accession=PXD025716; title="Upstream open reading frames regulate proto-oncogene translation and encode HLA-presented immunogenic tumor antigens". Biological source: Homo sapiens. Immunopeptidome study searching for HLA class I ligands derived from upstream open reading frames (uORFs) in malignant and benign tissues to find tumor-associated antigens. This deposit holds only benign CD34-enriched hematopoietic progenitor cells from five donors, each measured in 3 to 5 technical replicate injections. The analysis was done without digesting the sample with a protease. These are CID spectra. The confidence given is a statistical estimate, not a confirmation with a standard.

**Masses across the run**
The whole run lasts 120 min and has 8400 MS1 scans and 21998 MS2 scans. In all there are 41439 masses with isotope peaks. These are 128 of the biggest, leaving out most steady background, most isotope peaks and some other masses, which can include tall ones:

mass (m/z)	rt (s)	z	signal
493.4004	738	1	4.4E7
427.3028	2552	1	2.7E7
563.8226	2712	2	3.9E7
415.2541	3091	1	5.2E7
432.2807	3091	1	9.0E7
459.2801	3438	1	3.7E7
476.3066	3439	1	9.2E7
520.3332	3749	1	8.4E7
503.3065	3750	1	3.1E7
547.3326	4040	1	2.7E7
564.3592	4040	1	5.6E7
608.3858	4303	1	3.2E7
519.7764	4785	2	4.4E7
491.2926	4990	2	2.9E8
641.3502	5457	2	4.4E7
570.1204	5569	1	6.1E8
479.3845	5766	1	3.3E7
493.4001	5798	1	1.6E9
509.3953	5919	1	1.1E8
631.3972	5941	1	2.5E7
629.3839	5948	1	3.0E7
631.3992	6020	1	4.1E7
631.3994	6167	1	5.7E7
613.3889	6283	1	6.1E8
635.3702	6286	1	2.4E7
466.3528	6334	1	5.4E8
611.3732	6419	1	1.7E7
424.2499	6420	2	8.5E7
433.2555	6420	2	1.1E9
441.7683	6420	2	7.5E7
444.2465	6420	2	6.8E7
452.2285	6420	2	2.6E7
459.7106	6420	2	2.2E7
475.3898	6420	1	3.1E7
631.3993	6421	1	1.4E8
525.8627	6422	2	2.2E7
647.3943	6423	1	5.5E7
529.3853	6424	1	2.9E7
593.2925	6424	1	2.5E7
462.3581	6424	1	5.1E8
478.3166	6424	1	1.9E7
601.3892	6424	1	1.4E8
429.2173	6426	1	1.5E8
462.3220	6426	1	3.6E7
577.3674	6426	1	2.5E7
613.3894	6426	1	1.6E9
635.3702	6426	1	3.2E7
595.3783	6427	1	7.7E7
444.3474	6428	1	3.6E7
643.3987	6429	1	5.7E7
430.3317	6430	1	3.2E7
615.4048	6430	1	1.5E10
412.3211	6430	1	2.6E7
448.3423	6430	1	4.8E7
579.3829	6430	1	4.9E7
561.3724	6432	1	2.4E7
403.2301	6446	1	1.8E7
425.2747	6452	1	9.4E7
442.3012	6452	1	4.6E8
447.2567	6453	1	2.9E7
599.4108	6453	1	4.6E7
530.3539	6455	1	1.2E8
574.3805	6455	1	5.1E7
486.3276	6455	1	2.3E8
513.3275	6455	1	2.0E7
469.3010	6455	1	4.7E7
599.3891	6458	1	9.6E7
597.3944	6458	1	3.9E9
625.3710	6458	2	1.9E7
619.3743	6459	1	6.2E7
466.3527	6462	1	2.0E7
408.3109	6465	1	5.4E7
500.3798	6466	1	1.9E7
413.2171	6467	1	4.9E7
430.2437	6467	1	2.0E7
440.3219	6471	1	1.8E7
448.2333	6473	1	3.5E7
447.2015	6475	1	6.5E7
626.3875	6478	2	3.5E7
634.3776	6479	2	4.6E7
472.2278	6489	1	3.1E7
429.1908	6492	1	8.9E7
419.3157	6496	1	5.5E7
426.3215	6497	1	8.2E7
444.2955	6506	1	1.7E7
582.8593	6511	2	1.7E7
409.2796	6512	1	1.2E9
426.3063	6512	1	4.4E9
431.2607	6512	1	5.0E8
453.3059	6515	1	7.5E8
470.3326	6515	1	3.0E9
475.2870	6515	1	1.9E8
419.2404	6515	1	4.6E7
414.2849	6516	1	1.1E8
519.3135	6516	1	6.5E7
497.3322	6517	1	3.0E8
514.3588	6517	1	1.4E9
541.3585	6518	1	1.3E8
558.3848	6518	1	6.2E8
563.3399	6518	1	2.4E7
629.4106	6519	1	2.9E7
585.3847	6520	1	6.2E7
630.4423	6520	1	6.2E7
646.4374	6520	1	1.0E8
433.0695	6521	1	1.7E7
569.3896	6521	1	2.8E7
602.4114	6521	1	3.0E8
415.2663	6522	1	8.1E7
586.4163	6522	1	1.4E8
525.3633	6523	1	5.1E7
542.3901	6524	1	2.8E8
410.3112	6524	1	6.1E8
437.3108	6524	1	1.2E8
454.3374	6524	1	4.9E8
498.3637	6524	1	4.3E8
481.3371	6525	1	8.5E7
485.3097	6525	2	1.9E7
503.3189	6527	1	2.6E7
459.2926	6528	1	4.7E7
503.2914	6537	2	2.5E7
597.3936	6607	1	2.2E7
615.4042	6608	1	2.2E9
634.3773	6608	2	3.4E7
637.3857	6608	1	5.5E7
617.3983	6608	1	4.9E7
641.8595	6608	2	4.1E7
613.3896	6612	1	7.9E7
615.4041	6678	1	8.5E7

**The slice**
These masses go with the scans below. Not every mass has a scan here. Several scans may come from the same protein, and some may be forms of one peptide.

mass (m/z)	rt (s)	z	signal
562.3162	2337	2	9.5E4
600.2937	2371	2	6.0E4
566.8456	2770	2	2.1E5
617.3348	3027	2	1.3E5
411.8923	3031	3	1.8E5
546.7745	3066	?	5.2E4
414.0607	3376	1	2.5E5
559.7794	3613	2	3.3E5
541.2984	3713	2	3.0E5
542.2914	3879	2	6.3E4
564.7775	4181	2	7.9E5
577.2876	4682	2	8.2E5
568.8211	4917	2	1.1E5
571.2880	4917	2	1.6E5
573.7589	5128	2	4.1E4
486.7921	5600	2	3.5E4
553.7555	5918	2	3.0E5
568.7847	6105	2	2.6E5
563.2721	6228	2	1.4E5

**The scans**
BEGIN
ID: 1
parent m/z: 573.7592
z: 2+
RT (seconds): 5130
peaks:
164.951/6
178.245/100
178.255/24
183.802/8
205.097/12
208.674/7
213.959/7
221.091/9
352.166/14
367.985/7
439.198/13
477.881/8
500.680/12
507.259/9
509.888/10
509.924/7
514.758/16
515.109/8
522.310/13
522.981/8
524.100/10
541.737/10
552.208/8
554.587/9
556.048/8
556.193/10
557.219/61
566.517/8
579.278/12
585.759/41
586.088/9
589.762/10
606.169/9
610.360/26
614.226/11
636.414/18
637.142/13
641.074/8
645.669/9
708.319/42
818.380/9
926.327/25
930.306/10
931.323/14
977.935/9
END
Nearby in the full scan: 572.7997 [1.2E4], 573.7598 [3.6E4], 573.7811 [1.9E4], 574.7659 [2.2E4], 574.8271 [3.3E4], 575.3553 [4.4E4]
Labelled peaks: 205.097 [y1]; 352.166 [y2]; 439.198 [y3]; 579.278 [b5]; 708.319 [b6]
Best hit: SSQYIESFW (prob. 85%)

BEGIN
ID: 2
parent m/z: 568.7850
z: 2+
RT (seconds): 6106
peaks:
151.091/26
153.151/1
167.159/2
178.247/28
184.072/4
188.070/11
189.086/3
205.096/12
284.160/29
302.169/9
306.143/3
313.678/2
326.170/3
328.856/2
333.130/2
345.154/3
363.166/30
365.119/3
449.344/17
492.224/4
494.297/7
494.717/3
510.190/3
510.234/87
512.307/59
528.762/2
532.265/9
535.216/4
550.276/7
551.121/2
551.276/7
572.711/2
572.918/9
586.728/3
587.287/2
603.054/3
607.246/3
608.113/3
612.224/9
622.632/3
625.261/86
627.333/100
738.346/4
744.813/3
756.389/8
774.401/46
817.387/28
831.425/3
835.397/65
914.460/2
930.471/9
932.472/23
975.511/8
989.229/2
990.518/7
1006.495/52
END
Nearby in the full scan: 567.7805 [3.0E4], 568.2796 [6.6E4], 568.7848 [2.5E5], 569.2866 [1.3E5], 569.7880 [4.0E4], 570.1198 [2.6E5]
Labelled peaks: 205.096 [y1]; 306.143 [y2]; 363.166 [y3]; 510.234 [y4]; 625.261 [y5]; 738.346 [y6]; 835.397 [y7]; 189.086 [b2]; 302.169 [b3]; 512.307 [b5]; 627.333 [b6]; 774.401 [b7]; 831.425 [b8]; 932.472 [b9]; 345.154 [y3-H2O]; 492.224 [y4-H2O]; 607.246 [y5-H2O]; 817.387 [y7-H2O]; 930.471 [y8-H2O]; 284.160 [b3-H2O]; 494.297 [b5-H2O]; 756.389 [b7-H2O]; 914.460 [b9-H2O]; 326.170 [internal PLD]
Best hit: TSLPLDFGTW (prob. 99%)

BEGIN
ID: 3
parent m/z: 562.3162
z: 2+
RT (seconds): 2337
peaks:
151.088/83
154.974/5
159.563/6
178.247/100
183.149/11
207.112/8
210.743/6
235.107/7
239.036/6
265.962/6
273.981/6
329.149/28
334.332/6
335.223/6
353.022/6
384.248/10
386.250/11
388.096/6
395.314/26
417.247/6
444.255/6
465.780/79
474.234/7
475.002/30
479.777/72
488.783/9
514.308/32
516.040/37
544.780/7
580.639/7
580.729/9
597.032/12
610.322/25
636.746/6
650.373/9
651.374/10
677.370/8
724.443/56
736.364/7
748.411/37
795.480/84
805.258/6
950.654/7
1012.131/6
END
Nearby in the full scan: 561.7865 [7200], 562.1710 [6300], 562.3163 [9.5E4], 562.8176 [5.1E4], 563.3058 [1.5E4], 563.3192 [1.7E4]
Labelled peaks: 329.149 [y2]; 610.322 [y5]; 386.250 [b3]; 514.308 [b4]; 724.443 [b6]; 795.480 [b7]; 479.777 [b8(2+)]
Best hit: RTKQPIAYF (prob. 99%)

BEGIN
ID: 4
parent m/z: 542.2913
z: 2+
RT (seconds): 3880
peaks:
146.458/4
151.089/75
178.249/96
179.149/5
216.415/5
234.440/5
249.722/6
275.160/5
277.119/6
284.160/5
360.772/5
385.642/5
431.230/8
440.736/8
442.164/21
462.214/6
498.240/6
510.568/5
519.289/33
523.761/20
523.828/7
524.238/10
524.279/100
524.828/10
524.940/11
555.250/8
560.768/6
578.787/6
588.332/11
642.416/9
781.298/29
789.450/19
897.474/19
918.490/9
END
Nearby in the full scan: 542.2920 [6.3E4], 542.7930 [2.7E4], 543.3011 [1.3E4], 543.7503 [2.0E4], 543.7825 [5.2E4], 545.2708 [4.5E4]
Labelled peaks: 442.164 [y3]; 555.250 [y4]; 897.474 [y7]; 642.416 [b6]; 789.450 [b7]; 918.490 [b8]; 277.119 [y2-H2O]
Best hit: VSTKILM(+15.99)EF (prob. 99%)

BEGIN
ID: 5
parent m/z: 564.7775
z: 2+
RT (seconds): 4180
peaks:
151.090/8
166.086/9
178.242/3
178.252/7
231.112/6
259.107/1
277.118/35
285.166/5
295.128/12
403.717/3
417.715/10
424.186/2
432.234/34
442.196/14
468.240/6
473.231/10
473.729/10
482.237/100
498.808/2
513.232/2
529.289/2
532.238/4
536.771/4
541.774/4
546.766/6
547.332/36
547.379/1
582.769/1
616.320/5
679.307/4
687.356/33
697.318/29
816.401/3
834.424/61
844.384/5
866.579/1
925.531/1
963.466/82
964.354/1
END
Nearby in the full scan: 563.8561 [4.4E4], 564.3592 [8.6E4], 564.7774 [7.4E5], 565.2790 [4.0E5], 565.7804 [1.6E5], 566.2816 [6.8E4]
Labelled peaks: 166.086 [y1]; 295.128 [y2]; 442.196 [y3]; 513.232 [y4]; 697.318 [y6]; 844.384 [y7]; 285.166 [b2]; 432.234 [b3]; 529.289 [b4]; 616.320 [b5]; 687.356 [b6]; 834.424 [b7]; 417.715 [b7(2+)]; 963.466 [b8]; 482.237 [b8(2+)]; 277.118 [y2-H2O]; 424.186 [y3-H2O]; 679.307 [y6-H2O]; 473.231 [b8-H2O(2+)]; 473.729 [b8-NH3(2+)]; 532.238 [internal PSAFE]
Best hit: RQFPSAFEF (prob. 99%)

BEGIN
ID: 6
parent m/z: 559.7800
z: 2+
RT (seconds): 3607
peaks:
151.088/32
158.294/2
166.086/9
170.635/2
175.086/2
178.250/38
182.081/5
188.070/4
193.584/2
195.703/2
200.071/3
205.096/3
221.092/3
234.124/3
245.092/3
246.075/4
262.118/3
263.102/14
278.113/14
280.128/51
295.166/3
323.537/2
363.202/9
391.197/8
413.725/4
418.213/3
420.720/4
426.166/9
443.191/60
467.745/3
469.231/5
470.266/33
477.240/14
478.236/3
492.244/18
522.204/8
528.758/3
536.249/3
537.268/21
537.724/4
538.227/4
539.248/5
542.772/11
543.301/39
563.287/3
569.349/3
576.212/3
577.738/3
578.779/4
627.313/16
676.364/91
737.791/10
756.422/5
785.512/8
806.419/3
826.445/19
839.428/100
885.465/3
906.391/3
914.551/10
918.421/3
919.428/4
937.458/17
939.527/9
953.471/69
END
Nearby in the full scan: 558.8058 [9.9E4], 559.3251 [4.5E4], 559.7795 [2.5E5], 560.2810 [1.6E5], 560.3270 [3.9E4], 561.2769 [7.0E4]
Labelled peaks: 166.086 [y1]; 280.128 [y2]; 443.191 [y3]; 627.313 [y5]; 363.202 [b3]; 492.244 [b4]; 563.287 [b5]; 676.364 [b6]; 839.428 [b7]; 953.471 [b8]; 477.240 [b8(2+)]; 262.118 [y2-H2O]; 263.102 [y2-NH3]; 426.166 [y3-NH3]; 539.248 [y4-NH3]; 278.113 [internal YN]; 391.197 [internal LYN]
Best hit: KAYEALYNF (prob. 99%)

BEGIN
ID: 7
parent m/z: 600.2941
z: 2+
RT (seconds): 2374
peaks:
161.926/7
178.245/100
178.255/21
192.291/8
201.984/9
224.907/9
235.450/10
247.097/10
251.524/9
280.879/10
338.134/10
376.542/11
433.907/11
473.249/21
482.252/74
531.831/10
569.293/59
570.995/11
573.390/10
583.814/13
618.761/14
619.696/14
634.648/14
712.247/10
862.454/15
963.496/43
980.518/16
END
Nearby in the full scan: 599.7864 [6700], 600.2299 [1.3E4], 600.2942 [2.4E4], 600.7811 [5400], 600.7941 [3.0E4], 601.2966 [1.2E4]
Labelled peaks: -
Best hit: no peptide assigned

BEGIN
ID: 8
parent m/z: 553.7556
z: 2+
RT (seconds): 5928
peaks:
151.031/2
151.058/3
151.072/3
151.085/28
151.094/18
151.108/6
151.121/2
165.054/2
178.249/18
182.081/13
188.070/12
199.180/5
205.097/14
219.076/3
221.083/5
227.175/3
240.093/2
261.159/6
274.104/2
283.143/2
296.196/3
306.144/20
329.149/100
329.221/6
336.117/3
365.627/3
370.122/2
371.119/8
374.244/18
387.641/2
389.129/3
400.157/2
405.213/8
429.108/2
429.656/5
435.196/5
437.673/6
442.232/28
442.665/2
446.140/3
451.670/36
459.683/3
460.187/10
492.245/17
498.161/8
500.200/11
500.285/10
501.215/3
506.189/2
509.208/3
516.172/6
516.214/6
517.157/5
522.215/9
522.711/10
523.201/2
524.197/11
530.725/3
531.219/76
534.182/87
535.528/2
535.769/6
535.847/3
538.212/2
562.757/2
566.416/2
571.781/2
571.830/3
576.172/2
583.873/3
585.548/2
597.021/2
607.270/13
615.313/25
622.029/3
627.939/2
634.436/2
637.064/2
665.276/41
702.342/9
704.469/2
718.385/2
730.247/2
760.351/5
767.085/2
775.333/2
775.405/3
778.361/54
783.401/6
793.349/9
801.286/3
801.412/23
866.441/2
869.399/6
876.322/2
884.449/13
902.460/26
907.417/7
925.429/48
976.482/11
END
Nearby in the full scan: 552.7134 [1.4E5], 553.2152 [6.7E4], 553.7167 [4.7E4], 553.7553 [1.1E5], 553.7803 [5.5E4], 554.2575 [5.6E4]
Labelled peaks: 182.081 [y1]; 329.149 [y2]; 442.232 [y3]; 718.385 [y5]; 775.405 [y6]; 389.129 [b4]; 665.276 [b6]; 778.361 [b7]; 925.429 [b8]; 371.119 [b4-H2O]; 534.182 [b5-H2O]; 760.351 [b7-H2O]; 907.417 [b8-H2O]; 274.104 [internal SEG]; 374.244 [internal LLF]
Best hit: DSEGYLLFY (prob. 99%)
Another precursor seems to contribute: VTIWDSVTW, 2+, precursor 553.78. Ions: 205.097 [y1]; 306.144 [y2]; 405.213 [y3]; 492.245 [y4]; 500.285 [b4]; 607.270 [y5]; 615.313 [b5]; 702.342 [b6]; 793.349 [y6]; 801.412 [b7]; 902.460 [b8]

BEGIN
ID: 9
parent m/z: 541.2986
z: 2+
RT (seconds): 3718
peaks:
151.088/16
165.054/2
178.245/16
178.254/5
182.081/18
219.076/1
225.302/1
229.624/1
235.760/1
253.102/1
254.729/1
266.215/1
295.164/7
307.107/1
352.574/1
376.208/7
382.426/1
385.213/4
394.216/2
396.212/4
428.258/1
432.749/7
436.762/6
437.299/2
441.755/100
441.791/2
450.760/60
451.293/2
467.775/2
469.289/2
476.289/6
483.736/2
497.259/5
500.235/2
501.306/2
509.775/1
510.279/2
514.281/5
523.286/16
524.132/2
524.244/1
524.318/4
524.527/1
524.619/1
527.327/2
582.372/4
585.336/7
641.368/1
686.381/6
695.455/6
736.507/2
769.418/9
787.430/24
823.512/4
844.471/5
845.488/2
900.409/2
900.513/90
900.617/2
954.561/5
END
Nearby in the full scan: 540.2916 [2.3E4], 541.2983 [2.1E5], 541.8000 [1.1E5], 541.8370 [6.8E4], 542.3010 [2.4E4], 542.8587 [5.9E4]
Labelled peaks: 182.081 [y1]; 295.164 [y2]; 396.212 [y3]; 497.259 [y4]; 585.336 [b5]; 686.381 [b6]; 787.430 [b7]; 394.216 [b7(2+)]; 900.513 [b8]; 450.760 [b8(2+)]; 769.418 [b7-H2O]; 441.755 [b8-H2O(2+)]
Best hit: RLDSLTTLY (prob. 99%)

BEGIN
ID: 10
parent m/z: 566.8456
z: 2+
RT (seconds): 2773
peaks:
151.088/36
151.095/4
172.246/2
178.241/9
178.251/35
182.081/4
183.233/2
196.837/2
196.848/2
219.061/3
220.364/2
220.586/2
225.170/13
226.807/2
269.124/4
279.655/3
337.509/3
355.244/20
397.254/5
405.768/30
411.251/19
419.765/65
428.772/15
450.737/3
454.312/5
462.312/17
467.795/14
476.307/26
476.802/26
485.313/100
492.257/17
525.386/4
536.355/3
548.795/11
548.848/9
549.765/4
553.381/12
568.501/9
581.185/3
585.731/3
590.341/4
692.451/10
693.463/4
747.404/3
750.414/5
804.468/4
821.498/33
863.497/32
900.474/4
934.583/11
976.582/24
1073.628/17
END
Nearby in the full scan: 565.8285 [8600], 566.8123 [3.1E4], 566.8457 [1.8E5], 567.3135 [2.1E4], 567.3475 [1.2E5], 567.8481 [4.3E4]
Labelled peaks: 182.081 [y1]; 750.414 [y6]; 863.497 [y7]; 976.582 [y8]; 454.312 [b4]; 553.381 [b5]; 355.244 [b6(2+)]; 419.765 [b7(2+)]; 476.307 [b8(2+)]; 536.355 [b5-NH3]; 692.451 [b6-NH3]; 821.498 [b7-NH3]; 411.251 [b7-NH3(2+)]; 934.583 [b8-NH3]; 467.795 [b8-NH3(2+)]; 525.386 [a5]
Best hit: RILAVREIY (prob. 99%)

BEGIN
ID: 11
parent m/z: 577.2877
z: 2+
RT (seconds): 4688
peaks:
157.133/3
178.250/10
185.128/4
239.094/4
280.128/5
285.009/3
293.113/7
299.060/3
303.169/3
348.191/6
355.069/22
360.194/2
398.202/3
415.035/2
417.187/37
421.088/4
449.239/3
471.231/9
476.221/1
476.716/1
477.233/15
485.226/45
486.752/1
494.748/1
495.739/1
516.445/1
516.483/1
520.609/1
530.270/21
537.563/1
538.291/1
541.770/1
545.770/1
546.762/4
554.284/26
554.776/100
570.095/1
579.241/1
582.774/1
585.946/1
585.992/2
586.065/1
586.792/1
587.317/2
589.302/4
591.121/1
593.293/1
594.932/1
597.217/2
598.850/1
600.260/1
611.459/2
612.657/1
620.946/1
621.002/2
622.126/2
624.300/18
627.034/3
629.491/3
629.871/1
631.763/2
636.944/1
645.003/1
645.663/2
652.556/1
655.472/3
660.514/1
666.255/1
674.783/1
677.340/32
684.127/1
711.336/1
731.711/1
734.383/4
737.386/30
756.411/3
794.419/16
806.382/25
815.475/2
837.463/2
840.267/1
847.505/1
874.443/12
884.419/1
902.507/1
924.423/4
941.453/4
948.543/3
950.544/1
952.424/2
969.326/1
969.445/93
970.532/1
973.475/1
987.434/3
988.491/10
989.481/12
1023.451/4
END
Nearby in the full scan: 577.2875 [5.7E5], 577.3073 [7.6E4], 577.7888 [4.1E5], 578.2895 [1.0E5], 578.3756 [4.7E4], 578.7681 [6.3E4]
Labelled peaks: 280.128 [y2]; 417.187 [y3]; 530.270 [y4]; 677.340 [y5]; 806.382 [y6]; 969.445 [y7]; 485.226 [y7(2+)]; 541.770 [y8(2+)]; 185.128 [b2]; 348.191 [b3]; 477.233 [b4]; 624.300 [b5]; 737.386 [b6]; 874.443 [b7]; 988.491 [b8]; 494.748 [b8(2+)]; 952.424 [y7-NH3]; 476.221 [y7-H2O(2+)]; 476.716 [y7-NH3(2+)]; 157.133 [a2]; 449.239 [a4]; 293.113 [internal YE]
Best hit: AIYEFIHNF (prob. 99%)

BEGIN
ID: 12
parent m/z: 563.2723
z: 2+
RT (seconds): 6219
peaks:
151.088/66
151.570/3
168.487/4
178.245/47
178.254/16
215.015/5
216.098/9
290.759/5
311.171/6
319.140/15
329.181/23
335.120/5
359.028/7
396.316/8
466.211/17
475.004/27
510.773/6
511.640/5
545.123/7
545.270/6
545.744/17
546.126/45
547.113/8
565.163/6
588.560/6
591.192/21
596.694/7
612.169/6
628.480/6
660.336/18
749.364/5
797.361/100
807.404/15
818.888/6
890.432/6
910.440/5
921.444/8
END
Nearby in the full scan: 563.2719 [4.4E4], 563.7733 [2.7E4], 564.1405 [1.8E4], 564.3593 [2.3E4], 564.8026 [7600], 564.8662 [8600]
Labelled peaks: 319.140 [y2]; 466.211 [y3]; 797.361 [y6]; 910.440 [y7]; 216.098 [b2]; 329.181 [b3]; 660.336 [b6]; 807.404 [b7]; 921.444 [b8]; 311.171 [b3-H2O]
Best hit: NTIPSFFNW (prob. 99%)

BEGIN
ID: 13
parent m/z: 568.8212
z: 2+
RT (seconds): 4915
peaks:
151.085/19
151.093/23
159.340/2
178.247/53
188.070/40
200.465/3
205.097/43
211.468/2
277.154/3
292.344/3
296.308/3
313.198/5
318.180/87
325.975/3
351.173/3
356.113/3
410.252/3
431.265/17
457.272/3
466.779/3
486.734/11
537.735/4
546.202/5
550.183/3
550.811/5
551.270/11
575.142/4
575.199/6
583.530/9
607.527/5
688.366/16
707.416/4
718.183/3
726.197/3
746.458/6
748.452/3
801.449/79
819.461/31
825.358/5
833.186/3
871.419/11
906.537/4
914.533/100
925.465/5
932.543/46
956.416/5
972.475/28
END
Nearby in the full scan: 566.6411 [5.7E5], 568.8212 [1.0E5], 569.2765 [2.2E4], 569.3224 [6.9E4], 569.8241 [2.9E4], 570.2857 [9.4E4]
Labelled peaks: 205.097 [y1]; 318.180 [y2]; 431.265 [y3]; 707.416 [y5]; 906.537 [y7]; 819.461 [b7]; 932.543 [b8]; 466.779 [b8(2+)]; 688.366 [b6-H2O]; 801.449 [b7-H2O]; 914.533 [b8-H2O]; 277.154 [internal YL]
Best hit: ETAKYLILW (prob. 99%)

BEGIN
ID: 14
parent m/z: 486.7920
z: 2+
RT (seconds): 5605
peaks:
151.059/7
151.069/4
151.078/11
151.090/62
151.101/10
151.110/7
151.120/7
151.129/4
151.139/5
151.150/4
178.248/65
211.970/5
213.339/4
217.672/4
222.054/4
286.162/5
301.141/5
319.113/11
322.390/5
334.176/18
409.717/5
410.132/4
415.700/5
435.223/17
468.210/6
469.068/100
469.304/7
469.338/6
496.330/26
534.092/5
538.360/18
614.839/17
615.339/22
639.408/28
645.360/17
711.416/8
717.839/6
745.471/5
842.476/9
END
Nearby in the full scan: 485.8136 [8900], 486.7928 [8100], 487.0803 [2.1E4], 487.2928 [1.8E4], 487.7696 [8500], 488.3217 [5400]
Labelled peaks: 334.176 [y3]; 435.223 [y4]; 645.360 [y6]; 538.360 [b5]; 639.408 [b6]
Best hit: ITIPITPAF (prob. 90%)

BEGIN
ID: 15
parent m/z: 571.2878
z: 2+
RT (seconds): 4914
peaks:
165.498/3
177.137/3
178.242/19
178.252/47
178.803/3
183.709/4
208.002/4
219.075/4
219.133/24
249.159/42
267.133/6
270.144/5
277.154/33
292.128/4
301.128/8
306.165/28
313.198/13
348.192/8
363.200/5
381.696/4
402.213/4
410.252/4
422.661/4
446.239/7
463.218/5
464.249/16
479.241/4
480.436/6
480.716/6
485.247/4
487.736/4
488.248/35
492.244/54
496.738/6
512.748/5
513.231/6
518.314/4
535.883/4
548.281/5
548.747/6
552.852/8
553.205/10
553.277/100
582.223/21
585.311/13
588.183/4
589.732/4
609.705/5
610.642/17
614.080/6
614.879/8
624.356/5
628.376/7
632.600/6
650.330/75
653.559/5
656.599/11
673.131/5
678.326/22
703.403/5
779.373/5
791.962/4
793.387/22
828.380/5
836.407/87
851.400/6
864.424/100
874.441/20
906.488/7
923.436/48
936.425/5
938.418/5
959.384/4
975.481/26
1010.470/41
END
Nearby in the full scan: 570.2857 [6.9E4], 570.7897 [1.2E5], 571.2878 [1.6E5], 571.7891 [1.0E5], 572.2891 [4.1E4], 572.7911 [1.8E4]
Labelled peaks: 219.133 [y2]; 306.165 [y3]; 492.244 [y4]; 678.326 [y5]; 779.373 [y6]; 363.200 [b3]; 464.249 [b4]; 650.330 [b5]; 836.407 [b6]; 923.436 [b7]; 1010.470 [b8]; 446.239 [b4-H2O]; 496.738 [b8-H2O(2+)]
Best hit: KSFTWWSSL (prob. 99%)

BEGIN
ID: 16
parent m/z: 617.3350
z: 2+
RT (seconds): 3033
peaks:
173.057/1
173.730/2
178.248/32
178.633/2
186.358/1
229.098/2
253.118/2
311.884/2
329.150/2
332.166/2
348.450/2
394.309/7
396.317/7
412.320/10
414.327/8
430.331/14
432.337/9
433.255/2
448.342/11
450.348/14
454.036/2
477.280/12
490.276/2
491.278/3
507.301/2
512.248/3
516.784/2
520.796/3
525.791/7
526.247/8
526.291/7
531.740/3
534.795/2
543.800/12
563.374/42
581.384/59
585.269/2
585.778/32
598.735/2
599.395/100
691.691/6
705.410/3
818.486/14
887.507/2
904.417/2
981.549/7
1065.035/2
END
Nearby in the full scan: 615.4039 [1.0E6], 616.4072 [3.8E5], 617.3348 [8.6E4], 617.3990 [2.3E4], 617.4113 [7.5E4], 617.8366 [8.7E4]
Labelled peaks: 253.118 [y2]; 433.255 [b3]; 490.276 [b4]; 818.486 [b7]; 981.549 [b8]; 491.278 [b8(2+)]; 534.795 [b9(2+)]; 525.791 [b9-H2O(2+)]; 526.291 [b9-H2O(2+) M+1]
Best hit: RLYGKSLYSF (prob. 90%)

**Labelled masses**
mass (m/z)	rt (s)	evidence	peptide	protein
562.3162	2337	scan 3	RTKQPIAYF	SAMD9
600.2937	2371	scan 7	no label	-
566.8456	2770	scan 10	RILAVREIY	ZMYM3
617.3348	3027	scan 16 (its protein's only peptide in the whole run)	RLYGKSLYSF	ANXA4 (rests on one peptide)
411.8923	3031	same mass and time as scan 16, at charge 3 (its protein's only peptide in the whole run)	RLYGKSLYSF	ANXA4 (rests on one peptide)
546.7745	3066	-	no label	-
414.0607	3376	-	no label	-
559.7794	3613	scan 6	KAYEALYNF	ASCC3
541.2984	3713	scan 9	RLDSLTTLY	SHOC2
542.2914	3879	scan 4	VSTKILM(+15.99)EF	SMC3
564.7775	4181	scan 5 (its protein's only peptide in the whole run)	RQFPSAFEF	MTMR1 (rests on one peptide)
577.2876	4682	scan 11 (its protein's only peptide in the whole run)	AIYEFIHNF	AP4S1 (rests on one peptide)
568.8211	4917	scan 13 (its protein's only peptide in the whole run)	ETAKYLILW	CDC37L1 (rests on one peptide)
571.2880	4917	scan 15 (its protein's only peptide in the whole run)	KSFTWWSSL	ZNF775 (rests on one peptide)
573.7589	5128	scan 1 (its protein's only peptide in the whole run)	SSQYIESFW	TOR1AIP1 (rests on one peptide)
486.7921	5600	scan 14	ITIPITPAF	SAMD9
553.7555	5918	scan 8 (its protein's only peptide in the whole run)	DSEGYLLFY	USP22 (or a close relative) (rests on one peptide)
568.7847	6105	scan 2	TSLPLDFGTW	SHOC2
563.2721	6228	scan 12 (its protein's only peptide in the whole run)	NTIPSFFNW	TSPYL4 (rests on one peptide)

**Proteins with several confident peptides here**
- Scans 2 and 9: 2 peptides of Leucine-rich repeat protein SHOC-2 (SHOC2, Q9UQ13). These scans cover residues 190-198 and 392-401 of its 582 residues.
- Scans 3 and 14: 2 peptides of Sterile alpha motif domain-containing protein 9 (SAMD9, Q5K651). These scans cover residues 1473-1481 and 1549-1557 of its 1589 residues.